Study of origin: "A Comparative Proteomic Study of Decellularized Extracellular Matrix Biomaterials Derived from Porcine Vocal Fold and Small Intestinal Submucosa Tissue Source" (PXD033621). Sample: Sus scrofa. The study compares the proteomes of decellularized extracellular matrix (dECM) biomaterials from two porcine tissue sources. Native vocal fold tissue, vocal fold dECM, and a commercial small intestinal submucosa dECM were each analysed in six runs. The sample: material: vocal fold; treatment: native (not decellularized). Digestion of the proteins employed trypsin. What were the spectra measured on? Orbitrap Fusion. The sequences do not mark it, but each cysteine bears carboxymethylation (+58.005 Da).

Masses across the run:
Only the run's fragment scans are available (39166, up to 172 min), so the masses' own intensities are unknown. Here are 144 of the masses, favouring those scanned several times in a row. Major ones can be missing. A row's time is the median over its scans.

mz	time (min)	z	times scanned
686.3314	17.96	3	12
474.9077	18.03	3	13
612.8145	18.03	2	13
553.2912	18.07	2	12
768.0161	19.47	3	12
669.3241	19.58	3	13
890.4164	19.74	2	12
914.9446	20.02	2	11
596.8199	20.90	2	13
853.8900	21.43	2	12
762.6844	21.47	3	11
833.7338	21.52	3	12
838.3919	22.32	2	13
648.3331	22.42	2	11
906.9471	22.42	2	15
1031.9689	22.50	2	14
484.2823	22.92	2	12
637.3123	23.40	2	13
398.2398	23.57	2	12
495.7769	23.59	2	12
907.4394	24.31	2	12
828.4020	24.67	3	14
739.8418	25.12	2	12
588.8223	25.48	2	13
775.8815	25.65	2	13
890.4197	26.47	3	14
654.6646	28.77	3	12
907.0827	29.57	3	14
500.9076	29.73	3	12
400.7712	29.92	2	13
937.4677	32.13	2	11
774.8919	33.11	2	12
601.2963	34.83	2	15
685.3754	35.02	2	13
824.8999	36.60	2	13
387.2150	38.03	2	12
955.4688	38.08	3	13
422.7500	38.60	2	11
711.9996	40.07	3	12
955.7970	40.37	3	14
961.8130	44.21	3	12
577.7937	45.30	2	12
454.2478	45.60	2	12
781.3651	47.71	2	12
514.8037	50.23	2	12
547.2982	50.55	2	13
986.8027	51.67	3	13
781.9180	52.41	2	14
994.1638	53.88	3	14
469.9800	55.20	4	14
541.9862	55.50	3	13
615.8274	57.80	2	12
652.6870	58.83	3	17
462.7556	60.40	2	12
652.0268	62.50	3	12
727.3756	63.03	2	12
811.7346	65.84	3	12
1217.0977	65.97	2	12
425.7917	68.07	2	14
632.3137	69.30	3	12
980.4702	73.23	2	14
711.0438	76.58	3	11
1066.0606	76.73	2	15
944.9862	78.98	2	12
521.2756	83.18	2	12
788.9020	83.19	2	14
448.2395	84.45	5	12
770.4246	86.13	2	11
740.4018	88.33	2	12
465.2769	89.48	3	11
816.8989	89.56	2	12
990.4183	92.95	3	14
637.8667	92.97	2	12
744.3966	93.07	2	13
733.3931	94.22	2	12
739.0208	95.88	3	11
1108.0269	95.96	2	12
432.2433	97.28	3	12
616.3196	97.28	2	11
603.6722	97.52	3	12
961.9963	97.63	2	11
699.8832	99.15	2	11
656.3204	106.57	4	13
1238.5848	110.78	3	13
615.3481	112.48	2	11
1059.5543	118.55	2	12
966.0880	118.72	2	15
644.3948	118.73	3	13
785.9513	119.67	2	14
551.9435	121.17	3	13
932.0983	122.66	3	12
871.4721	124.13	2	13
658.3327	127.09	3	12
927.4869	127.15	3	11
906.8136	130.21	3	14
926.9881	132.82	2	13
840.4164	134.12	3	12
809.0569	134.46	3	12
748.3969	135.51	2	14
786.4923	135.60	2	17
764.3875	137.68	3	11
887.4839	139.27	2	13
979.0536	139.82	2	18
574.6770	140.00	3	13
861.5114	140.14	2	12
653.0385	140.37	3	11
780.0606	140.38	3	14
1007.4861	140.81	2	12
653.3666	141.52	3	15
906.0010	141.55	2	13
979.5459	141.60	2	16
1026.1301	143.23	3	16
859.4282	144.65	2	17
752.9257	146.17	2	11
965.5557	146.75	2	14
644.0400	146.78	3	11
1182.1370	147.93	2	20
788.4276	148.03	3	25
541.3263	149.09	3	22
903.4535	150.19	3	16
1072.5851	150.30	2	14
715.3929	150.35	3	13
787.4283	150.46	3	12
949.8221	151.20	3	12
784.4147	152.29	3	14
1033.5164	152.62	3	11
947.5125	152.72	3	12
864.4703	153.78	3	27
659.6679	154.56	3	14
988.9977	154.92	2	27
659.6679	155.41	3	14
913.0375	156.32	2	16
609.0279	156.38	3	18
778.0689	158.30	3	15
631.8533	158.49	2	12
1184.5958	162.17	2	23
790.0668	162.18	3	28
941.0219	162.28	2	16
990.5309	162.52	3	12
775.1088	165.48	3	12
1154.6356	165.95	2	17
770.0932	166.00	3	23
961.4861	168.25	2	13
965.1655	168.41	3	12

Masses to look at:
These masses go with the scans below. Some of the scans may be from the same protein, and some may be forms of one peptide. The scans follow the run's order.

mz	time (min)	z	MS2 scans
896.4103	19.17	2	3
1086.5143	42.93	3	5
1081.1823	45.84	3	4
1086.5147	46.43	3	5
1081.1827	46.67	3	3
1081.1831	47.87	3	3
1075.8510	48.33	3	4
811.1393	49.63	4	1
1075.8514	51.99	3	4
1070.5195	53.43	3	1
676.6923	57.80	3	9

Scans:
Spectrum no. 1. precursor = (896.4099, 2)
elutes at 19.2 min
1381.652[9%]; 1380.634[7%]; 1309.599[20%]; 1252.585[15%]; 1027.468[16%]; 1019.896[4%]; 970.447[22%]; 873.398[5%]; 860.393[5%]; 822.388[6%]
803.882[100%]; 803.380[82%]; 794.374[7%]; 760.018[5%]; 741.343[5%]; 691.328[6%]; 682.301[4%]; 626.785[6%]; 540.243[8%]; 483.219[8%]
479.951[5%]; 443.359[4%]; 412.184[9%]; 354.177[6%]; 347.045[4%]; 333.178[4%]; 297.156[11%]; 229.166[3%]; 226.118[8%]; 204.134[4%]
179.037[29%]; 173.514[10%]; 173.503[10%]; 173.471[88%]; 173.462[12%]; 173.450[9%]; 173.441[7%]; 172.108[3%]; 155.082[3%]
Likeliest peptide: GEPGAAGPQGPP(ox)GPSGEEGK (35%)
Source protein: Collagen type I alpha 2 chain (COL1A2, A0A8W4FM91), if the peptide is right
What each peak is: y18++ isotope = 803.882; y18++ = 803.380; y10 = 970.447; y14 = 1309.599; y11 = 1027.468; y13 = 1252.585; internal-PGAA = 297.156; b5 = 412.184; internal-PGA = 226.118; b6 = 483.219; b7 = 540.243; y15 = 1380.634; y18-H2O++ = 794.374; internal-AGPQ = 354.177; y13++ = 626.785; y9 = 873.398; y15-NH3++ = 682.301; y3 = 333.178; y2 = 204.134

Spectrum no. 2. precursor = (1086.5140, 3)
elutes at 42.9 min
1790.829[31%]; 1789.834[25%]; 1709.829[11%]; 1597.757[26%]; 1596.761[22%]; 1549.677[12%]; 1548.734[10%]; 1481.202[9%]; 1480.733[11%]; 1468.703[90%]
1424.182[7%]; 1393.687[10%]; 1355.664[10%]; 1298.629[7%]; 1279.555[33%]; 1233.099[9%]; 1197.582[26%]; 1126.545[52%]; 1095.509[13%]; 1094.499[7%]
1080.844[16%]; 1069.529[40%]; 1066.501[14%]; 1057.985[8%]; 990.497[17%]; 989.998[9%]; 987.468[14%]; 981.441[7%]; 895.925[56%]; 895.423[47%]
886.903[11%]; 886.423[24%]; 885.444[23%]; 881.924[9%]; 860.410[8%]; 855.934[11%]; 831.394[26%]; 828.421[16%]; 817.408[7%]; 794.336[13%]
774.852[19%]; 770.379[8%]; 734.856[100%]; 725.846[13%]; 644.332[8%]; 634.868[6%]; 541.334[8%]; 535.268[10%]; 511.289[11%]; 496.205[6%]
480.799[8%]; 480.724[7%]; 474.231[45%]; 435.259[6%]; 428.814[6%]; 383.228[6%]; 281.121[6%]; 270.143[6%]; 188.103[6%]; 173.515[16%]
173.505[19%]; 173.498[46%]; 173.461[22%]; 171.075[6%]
Likeliest peptide: GPSGP(ox)P(ox)GPDGNKGEP(ox)GVLGAP(ox)GTAGPSGPSGLP(ox)GER (10%); else GPSGPP(ox)GP(ox)DGNKGEP(ox)GVLGAP(ox)GTAGPSGPSGLP(ox)GER (10%); else GP(ox)SGPP(ox)GPDGNKGEP(ox)GVLGAP(ox)GTAGPSGPSGLP(ox)GER (10%)
Source protein: Collagen type I alpha 2 chain (COL1A2, A0A8W4FM91), if the peptide is right
What each peak is (best match): y16++ = 734.856; y16 = 1468.703; b20++ isotope = 895.925; y12 = 1126.545; b20++ = 895.423; y4 = 474.231; y11 = 1069.529; b14 = 1279.555; b20 isotope = 1790.829; b18++ = 831.394; y13 = 1197.582; y18 isotope = 1597.757; b20 = 1789.834; b20-H2O++ = 886.423; y9 = 885.444; y18 = 1596.761; b17++ = 774.852; y22++ isotope = 990.497; p-NH3+++ = 1080.844; y8 = 828.421; b24++ = 1066.501; y16-H2O++ = 725.846; b9 = 794.336; internal-P(ox)GVLGA = 511.289; b20-NH3++ = 886.903; y15 = 1355.664; y11++ = 535.268; y22++ = 989.998; y6 = 644.332; y17++ = 770.379; b24-NH3++ = 1057.985; y14 = 1298.629; internal-P(ox)GV = 270.143; b4-H2O = 281.121; internal-GP(ox) = 171.075; internal-P(ox)P(ox)GPD = 496.205; internal-P(ox)GVL = 383.228

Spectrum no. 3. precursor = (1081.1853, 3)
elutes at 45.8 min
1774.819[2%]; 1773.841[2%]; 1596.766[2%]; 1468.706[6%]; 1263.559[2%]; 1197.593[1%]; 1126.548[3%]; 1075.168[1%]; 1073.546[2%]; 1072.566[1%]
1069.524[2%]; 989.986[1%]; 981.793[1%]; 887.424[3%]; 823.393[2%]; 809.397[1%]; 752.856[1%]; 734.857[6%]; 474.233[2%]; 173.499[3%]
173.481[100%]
Likeliest peptide: GPSGPP(ox)GPDGNKGEP(ox)GVLGAP(ox)GTAGPSGPSGLP(ox)GER (30%)
Source protein: Collagen type I alpha 2 chain (COL1A2, A0A8W4FM91), if the peptide is right
What each peak is: y16++ = 734.857; y16 = 1468.706; b20++ = 887.424; y12 = 1126.548; y11 = 1069.524; y4 = 474.233; b14 = 1263.559; y18 = 1596.766; b18++ = 823.393; b20 = 1773.841; y13 = 1197.593; y22++ = 989.986; p-H2O+++ = 1075.168

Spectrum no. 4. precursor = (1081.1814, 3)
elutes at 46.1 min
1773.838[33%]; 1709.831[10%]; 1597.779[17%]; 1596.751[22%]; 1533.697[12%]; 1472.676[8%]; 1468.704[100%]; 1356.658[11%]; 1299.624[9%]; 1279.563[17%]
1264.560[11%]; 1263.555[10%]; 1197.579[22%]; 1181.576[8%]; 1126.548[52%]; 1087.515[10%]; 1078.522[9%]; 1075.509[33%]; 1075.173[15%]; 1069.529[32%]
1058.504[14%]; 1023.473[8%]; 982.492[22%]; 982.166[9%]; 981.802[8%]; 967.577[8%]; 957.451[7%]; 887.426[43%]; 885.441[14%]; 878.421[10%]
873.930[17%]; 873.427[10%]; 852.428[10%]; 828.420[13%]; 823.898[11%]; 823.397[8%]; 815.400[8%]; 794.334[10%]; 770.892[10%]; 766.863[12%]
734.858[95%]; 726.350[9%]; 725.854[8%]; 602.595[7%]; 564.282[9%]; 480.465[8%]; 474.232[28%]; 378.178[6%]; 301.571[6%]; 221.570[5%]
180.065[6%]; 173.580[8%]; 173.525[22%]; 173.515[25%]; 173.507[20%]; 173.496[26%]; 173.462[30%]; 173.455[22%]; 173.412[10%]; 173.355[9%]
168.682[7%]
Likeliest peptide: GPSGPP(ox)GP(ox)DGNKGEPGVLGAP(ox)GTAGPSGPSGLP(ox)GER (15%); else GPSGPP(ox)GPDGNKGEP(ox)GVLGAP(ox)GTAGPSGPSGLP(ox)GER (15%)
Source protein: Collagen type I alpha 2 chain (COL1A2, A0A8W4FM91), if the peptide is right
What each peak is (best match): y16 = 1468.704; y16++ = 734.858; y12 = 1126.548; b20++ = 887.426; p-NH3+++ = 1075.509; b20 = 1773.838; y11 = 1069.529; y4 = 474.232; y13 = 1197.579; y18 = 1596.751; b14 = 1279.563; p-H2O+++ = 1075.173; y9 = 885.441; b24++ = 1058.504; y8 = 828.420; b17++ = 766.863; b18++ isotope = 823.898; b9 = 794.334; b20-H2O++ = 878.421; y19 = 1709.831; y16-NH3++ = 726.350; b30++ = 1299.624; b18++ = 823.397; y16-H2O++ = 725.854; b5-H2O = 378.178

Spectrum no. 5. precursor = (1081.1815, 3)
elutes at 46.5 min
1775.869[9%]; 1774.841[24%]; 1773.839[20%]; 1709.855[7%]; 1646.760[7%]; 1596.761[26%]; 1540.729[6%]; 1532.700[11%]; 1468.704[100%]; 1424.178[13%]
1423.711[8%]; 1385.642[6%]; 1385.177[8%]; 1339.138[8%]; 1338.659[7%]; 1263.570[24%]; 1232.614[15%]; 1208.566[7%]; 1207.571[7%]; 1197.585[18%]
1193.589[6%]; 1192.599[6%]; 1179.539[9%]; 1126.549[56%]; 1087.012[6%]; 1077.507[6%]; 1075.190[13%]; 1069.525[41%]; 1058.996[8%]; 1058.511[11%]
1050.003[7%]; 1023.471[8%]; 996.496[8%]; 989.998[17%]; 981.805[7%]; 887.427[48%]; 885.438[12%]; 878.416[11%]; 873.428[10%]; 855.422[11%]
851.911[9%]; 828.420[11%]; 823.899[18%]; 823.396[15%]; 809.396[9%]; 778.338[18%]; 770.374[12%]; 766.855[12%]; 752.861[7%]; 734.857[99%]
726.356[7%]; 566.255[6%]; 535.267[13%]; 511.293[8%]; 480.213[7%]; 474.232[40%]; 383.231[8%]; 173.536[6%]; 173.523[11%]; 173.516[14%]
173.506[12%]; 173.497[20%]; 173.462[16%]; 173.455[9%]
Likeliest peptide: GPSGPP(ox)GPDGNKGEP(ox)GVLGAP(ox)GTAGPSGPSGLP(ox)GER (35%)
Source protein: Collagen type I alpha 2 chain (COL1A2, A0A8W4FM91), if the peptide is right
What each peak is: y16 = 1468.704; y16++ = 734.857; y12 = 1126.549; b20++ = 887.427; y11 = 1069.525; y4 = 474.232; y18 = 1596.761; b14 = 1263.570; b20 isotope = 1774.841; b20 = 1773.839; y13 = 1197.585; b9 = 778.338; b18++ isotope = 823.899; y22++ = 989.998; b18++ = 823.396; y27++ = 1232.614; p-H2O+++ = 1075.190; y11++ = 535.267; y17++ = 770.374; b17++ = 766.855; y9 = 885.438; b20-H2O++ = 878.416; y19++ = 855.422; y8 = 828.420; b17 = 1532.700; b24++ = 1058.511; b19++ = 851.911; internal-P(ox)GVL = 383.231; y29++ = 1338.659; y19 = 1709.855; b28++ = 1207.571; internal-PP(ox)GPD = 480.213; b24-NH3++ = 1050.003; b25++ = 1087.012; b12 = 1077.507; b7 = 566.255

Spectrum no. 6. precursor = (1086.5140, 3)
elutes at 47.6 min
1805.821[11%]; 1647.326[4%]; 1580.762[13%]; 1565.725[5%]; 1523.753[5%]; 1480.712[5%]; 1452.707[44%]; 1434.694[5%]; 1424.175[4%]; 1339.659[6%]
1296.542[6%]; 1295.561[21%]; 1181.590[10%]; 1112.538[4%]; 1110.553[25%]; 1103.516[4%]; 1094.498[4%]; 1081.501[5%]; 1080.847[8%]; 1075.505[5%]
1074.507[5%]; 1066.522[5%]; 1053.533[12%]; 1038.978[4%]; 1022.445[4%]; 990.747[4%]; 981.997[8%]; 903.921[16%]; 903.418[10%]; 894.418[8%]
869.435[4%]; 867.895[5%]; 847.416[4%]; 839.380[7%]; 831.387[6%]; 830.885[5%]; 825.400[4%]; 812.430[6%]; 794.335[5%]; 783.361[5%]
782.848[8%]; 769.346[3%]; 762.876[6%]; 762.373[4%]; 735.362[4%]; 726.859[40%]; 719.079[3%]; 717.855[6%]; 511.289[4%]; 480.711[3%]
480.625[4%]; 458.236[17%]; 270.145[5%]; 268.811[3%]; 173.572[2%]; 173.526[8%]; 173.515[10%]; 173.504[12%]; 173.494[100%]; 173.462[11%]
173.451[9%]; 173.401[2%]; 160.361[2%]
Likeliest peptide: GPSGP(ox)P(ox)GP(ox)DGNKGEP(ox)GVLGAP(ox)GTAGPSGPSGLPGER (10%); else GP(ox)SGP(ox)P(ox)GPDGNKGEP(ox)GVLGAP(ox)GTAGPSGPSGLPGER (10%); else GP(ox)SGPP(ox)GP(ox)DGNKGEP(ox)GVLGAP(ox)GTAGPSGPSGLPGER (10%)
Source protein: Collagen type I alpha 2 chain (COL1A2, A0A8W4FM91), if the peptide is right
What each peak is (best match): y16 = 1452.707; y16++ = 726.859; y12 = 1110.553; b14 = 1295.561; y4 = 458.236; b20++ isotope = 903.921; y18 = 1580.762; y11 = 1053.533; b20 = 1805.821; b20++ = 903.418; y13 = 1181.590; y22++ = 981.997; p-NH3+++ = 1080.847; b17++ = 782.848; b20-H2O++ = 894.418; b18++ = 839.380; y8 = 812.430; b18-NH3++ isotope = 831.387; y15 = 1339.659; y16-H2O++ = 717.855; y17++ isotope = 762.876; b18-NH3++ = 830.885; internal-P(ox)GV = 270.145; y17 = 1523.753; y24-NH3++ = 1066.522; y16-H2O = 1434.694; b19++ = 867.895; b24++ = 1074.507; internal-P(ox)GVLGA = 511.289; y17++ = 762.373; b23++ = 1038.978; b25-NH3++ = 1094.498; y9 = 869.435; y19++ = 847.416

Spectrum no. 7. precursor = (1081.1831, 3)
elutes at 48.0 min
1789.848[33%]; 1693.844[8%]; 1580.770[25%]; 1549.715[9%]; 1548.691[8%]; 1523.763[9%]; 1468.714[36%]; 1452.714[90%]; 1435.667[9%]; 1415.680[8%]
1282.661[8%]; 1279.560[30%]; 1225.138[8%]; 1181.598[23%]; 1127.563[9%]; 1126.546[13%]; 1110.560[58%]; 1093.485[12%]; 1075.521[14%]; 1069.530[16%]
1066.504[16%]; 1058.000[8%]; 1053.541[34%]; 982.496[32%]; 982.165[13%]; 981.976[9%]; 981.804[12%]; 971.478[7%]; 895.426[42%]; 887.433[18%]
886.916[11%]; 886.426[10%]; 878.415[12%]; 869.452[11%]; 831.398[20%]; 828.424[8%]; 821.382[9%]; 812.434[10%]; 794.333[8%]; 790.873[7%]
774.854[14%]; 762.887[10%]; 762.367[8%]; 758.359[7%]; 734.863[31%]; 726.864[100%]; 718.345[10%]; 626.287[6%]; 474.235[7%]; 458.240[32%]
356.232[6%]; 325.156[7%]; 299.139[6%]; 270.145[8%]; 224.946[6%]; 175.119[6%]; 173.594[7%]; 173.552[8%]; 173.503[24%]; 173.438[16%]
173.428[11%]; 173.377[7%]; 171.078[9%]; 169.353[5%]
Likeliest peptide: GP(ox)SGPP(ox)GPDGNKGEP(ox)GVLGAP(ox)GTAGPSGPSGLPGER (15%); else GPSGP(ox)P(ox)GPDGNKGEP(ox)GVLGAP(ox)GTAGPSGPSGLPGER (15%)
Source protein: Collagen type I alpha 2 chain (COL1A2, A0A8W4FM91), if the peptide is right
What each peak is (best match): y16++ = 726.864; y16 = 1452.714; y12 = 1110.560; b20++ = 895.426; y11 = 1053.541; b20 = 1789.848; y4 = 458.240; b14 = 1279.560; y18 = 1580.770; y13 = 1181.598; b18++ = 831.398; b24++ = 1066.504; p-NH3+++ = 1075.521; b17++ = 774.854; b12 = 1093.485; y9 = 869.452; b20-NH3++ = 886.916; y8 = 812.434; b20-H2O++ = 886.426; y16-NH3++ = 718.345; y17 = 1523.763; y16-NH3 = 1435.667; b2 = 171.078; b9 = 794.333; y19 = 1693.844; b24-NH3++ = 1058.000; internal-P(ox)GV = 270.145; b17 = 1548.691; y31++ = 1415.680; y17++ = 762.367; y14 = 1282.661; y1 = 175.119; internal-GAP(ox)G = 299.139

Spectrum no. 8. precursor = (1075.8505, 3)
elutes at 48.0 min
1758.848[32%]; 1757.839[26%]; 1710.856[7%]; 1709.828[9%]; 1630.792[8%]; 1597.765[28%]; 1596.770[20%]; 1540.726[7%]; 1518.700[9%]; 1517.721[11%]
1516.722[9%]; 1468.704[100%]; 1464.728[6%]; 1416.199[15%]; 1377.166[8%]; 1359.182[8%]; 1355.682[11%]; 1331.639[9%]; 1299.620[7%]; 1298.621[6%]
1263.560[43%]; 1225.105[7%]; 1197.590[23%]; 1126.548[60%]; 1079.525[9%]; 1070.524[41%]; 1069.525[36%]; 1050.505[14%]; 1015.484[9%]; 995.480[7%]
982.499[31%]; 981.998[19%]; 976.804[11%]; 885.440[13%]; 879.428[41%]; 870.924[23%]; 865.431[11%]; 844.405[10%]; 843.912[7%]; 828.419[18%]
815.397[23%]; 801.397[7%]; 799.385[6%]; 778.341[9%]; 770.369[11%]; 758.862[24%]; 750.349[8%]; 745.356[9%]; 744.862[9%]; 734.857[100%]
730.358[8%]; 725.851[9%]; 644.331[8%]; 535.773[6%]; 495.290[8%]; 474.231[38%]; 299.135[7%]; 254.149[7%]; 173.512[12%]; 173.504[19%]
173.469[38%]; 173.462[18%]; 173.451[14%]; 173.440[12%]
Likeliest peptide: GPSGPP(ox)GPDGNKGEPGVLGAP(ox)GTAGPSGPSGLP(ox)GER (35%)
Source protein: Collagen type I alpha 2 chain (COL1A2, A0A8W4FM91), if the peptide is right
What each peak is: y16++ = 734.857; y16 = 1468.704; y12 = 1126.548; b14 = 1263.560; y11 isotope = 1070.524; b20++ = 879.428; y4 = 474.231; y11 = 1069.525; b20 isotope = 1758.848; y22++ isotope = 982.499; y18 isotope = 1597.765; b20 = 1757.839; b17++ = 758.862; b18++ = 815.397; b20-NH3++ = 870.924; y13 = 1197.590; y18 = 1596.770; y22++ = 981.998; y8 = 828.419; b24++ = 1050.505; y9 = 885.440; y17++ = 770.369; y15 = 1355.682; b35-NH3++ = 1517.721; y19 = 1709.828; b17 = 1516.722; b9 = 778.341; y16-H2O++ = 725.851; y6 = 644.331; y30++ = 1359.182; b17-NH3++ = 750.349; internal-PGVLGA = 495.290; b19++ = 843.912; b4 = 299.135; internal-PGV = 254.149; y33+++ = 995.480; y14 isotope = 1299.620; y14 = 1298.621

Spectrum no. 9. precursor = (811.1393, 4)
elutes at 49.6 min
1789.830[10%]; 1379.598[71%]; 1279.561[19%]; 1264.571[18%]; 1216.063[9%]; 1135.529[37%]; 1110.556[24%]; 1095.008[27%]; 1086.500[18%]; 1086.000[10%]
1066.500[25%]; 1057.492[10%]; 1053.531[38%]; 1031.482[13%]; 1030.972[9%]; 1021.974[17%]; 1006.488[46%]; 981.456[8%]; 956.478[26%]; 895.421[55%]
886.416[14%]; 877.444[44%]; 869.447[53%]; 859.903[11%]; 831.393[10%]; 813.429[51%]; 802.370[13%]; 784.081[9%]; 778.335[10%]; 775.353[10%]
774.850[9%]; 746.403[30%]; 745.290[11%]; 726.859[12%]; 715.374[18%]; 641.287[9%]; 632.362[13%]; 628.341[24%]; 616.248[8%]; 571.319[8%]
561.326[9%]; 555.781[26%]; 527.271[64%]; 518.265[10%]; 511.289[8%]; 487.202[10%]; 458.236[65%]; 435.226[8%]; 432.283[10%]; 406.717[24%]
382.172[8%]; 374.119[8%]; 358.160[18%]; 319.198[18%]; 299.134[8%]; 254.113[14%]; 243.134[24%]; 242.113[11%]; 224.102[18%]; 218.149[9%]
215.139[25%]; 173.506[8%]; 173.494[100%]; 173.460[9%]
Likeliest peptide: GPSGP(ox)P(ox)GPDGNKGEP(ox)GVLGAP(ox)GTAGPSGPSGLPGER (20%); else GPSGPP(ox)GP(ox)DGNKGEP(ox)GVLGAP(ox)GTAGPSGPSGLPGER (20%)
Source protein: Collagen type I alpha 2 chain (COL1A2, A0A8W4FM91), if the peptide is right
What each peak is (best match): y4 = 458.236; y11++ = 527.271; b20++ = 895.421; y9 = 869.447; y11 = 1053.531; b25++ = 1095.008; y12++ = 555.781; y10 = 956.478; b24++ = 1066.500; y6 = 628.341; y12 = 1110.556; y8++ = 406.717; b14 = 1279.561; y7 = 715.374; b25-NH3++ = 1086.500; b3-H2O = 224.102; b23-H2O++ = 1021.974; b20-H2O++ = 886.416; b23++ isotope = 1031.482; y16++ = 726.859; b3 = 242.113; b19++ = 859.903; b17++ isotope = 775.353; b20 = 1789.830; b24-H2O++ = 1057.492; b25-H2O++ = 1086.000; b18++ = 831.393; y11-H2O++ = 518.265; b17++ = 774.850; b23++ = 1030.972; b4 = 299.134; y9++ = 435.226; internal-P(ox)GVLGA = 511.289; y5 = 571.319

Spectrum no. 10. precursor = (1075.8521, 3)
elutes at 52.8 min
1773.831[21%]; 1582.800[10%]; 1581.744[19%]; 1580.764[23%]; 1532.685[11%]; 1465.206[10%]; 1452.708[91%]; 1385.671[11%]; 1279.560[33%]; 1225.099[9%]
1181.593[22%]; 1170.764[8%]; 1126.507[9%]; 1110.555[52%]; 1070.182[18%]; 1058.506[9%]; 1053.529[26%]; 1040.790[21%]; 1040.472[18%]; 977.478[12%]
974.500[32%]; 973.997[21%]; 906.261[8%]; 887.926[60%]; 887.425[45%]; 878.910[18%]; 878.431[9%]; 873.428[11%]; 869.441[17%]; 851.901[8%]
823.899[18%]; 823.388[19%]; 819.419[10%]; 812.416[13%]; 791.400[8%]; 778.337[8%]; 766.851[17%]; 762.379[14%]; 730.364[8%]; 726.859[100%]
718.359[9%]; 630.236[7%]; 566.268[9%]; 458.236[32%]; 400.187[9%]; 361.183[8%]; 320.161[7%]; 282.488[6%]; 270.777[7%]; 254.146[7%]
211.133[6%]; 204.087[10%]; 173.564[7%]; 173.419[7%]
Likeliest peptide: GPSGPP(ox)GP(ox)DGNKGEPGVLGAP(ox)GTAGPSGPSGLPGER (15%); else GPSGP(ox)P(ox)GPDGNKGEPGVLGAP(ox)GTAGPSGPSGLPGER (10%); else GP(ox)SGPP(ox)GPDGNKGEPGVLGAP(ox)GTAGPSGPSGLPGER (10%)
Source protein: Collagen type I alpha 2 chain (COL1A2, A0A8W4FM91), if the peptide is right
What each peak is (best match): y16++ = 726.859; y16 = 1452.708; b20++ isotope = 887.926; y12 = 1110.555; b20++ = 887.425; b14 = 1279.560; y22++ isotope = 974.500; y4 = 458.236; y11 = 1053.529; y18 = 1580.764; y13 = 1181.593; y22++ = 973.997; b20 = 1773.831; b18++ = 823.388; b20-NH3++ = 878.910; p-NH3+++ = 1070.182; y9 = 869.441; b17++ = 766.851; y17++ = 762.379; y8 = 812.416; b17 = 1532.685; b24++ = 1058.506; b7 = 566.268; b20-H2O++ = 878.431; b19++ = 851.901; y3 = 361.183

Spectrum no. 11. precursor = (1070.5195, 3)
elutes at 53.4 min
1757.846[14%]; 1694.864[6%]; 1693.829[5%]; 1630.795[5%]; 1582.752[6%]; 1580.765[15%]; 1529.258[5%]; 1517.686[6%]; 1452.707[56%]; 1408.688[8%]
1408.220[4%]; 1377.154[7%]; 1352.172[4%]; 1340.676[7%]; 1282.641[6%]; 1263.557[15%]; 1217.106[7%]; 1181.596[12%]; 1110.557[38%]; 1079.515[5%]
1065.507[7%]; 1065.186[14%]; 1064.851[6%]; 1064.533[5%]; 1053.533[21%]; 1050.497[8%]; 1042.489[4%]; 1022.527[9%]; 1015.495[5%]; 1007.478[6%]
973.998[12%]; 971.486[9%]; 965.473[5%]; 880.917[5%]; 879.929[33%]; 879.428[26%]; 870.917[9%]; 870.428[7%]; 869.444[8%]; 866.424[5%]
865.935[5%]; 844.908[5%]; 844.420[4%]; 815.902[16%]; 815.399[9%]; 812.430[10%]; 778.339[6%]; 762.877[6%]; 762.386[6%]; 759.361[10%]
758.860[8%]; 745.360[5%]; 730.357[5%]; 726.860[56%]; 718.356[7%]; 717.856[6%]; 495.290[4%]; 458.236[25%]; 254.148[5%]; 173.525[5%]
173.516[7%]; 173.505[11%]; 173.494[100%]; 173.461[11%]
Likeliest peptide: GPSGPP(ox)GPDGNKGEPGVLGAP(ox)GTAGPSGPSGLPGER (35%)
Source protein: Collagen type I alpha 2 chain (COL1A2, A0A8W4FM91), if the peptide is right
What each peak is: y16 = 1452.707; y16++ = 726.860; y12 = 1110.557; b20++ isotope = 879.929; b20++ = 879.428; y4 = 458.236; y11 = 1053.533; b18++ isotope = 815.902; b14 = 1263.557; y18 = 1580.765; p-NH3+++ isotope = 1065.186; b20 = 1757.846; y22++ = 973.998; y13 = 1181.596; b17++ isotope = 759.361; y8 = 812.430; b18++ = 815.399; b20-NH3++ = 870.917; b17++ = 758.860; b24++ = 1050.497; y9 = 869.444; y16-NH3++ = 718.356; b20-H2O++ = 870.428; b9 = 778.339; p-NH3+++ = 1064.851; y14 = 1282.641; y17++ = 762.386; y16-H2O++ = 717.856; internal-PGV = 254.148; y19 = 1693.829; p-H2O+++ = 1064.533; internal-PGVLGA = 495.290

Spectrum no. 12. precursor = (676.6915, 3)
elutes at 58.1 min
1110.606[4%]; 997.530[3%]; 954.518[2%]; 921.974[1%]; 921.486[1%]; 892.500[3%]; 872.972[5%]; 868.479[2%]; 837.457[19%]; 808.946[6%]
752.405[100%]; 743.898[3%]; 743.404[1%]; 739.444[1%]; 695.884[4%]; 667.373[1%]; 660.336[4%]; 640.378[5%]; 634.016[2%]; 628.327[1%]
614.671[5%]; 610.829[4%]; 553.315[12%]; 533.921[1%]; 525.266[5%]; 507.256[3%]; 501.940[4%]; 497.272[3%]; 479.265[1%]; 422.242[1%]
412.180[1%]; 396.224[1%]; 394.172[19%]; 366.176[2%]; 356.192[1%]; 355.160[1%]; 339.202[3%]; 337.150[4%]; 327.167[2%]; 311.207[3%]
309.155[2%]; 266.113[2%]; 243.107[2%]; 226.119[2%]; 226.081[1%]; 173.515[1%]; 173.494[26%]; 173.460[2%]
Likeliest peptide: EGPAGLP(ox)GIDGRPGPIGPAGAR (40%)
Source protein: Collagen type I alpha 2 chain (COL1A2, A0A8W4FM91), if the peptide is right
What each peak is: y16++ = 752.405; b5-H2O = 394.172; y18++ = 837.457; y12++ = 553.315; y17++ = 808.946; y19++ = 872.972; y20+++ = 614.671; b6 = 525.266; b4-H2O = 337.150; y15++ = 695.884; y13++ = 610.829; y10 = 892.500; a6 = 497.272; y16-NH3++ = 743.898; internal-PAGL = 339.202; b6-H2O = 507.256; internal-GPA = 226.119; b3-H2O = 266.113; a4 = 327.167; y16-H2O++ = 743.404; b5 = 412.180; internal-PGPIG = 422.242; b4 = 355.160; y14++ = 667.373

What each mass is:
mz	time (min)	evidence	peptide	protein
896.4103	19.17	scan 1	GEPGAAGPQGPP(ox)GPSGEEGK (only a guess)	COL1A2, if the peptide is right
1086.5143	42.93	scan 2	GPSGP(ox)P(ox)GPDGNKGEP(ox)GVLGAP(ox)GTAGPSGPSGLP(ox)GER (only a guess)	COL1A2, if the peptide is right
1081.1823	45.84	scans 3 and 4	GPSGPP(ox)GPDGNKGEP(ox)GVLGAP(ox)GTAGPSGPSGLP(ox)GER (only a guess)	COL1A2, if the peptide is right
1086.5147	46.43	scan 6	GPSGP(ox)P(ox)GP(ox)DGNKGEP(ox)GVLGAP(ox)GTAGPSGPSGLPGER (only a guess)	COL1A2, if the peptide is right
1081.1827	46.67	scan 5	GPSGPP(ox)GPDGNKGEP(ox)GVLGAP(ox)GTAGPSGPSGLP(ox)GER (only a guess)	COL1A2, if the peptide is right
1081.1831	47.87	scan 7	GP(ox)SGPP(ox)GPDGNKGEP(ox)GVLGAP(ox)GTAGPSGPSGLPGER (only a guess)	COL1A2, if the peptide is right
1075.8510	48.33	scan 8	GPSGPP(ox)GPDGNKGEPGVLGAP(ox)GTAGPSGPSGLP(ox)GER (only a guess)	COL1A2, if the peptide is right
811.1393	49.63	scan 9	GPSGP(ox)P(ox)GPDGNKGEP(ox)GVLGAP(ox)GTAGPSGPSGLPGER (only a guess)	COL1A2, if the peptide is right
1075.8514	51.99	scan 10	GPSGPP(ox)GP(ox)DGNKGEPGVLGAP(ox)GTAGPSGPSGLPGER (only a guess)	COL1A2, if the peptide is right
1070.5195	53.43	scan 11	GPSGPP(ox)GPDGNKGEPGVLGAP(ox)GTAGPSGPSGLPGER (only a guess)	COL1A2, if the peptide is right
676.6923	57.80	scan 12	EGPAGLP(ox)GIDGRPGPIGPAGAR (only a guess)	COL1A2, if the peptide is right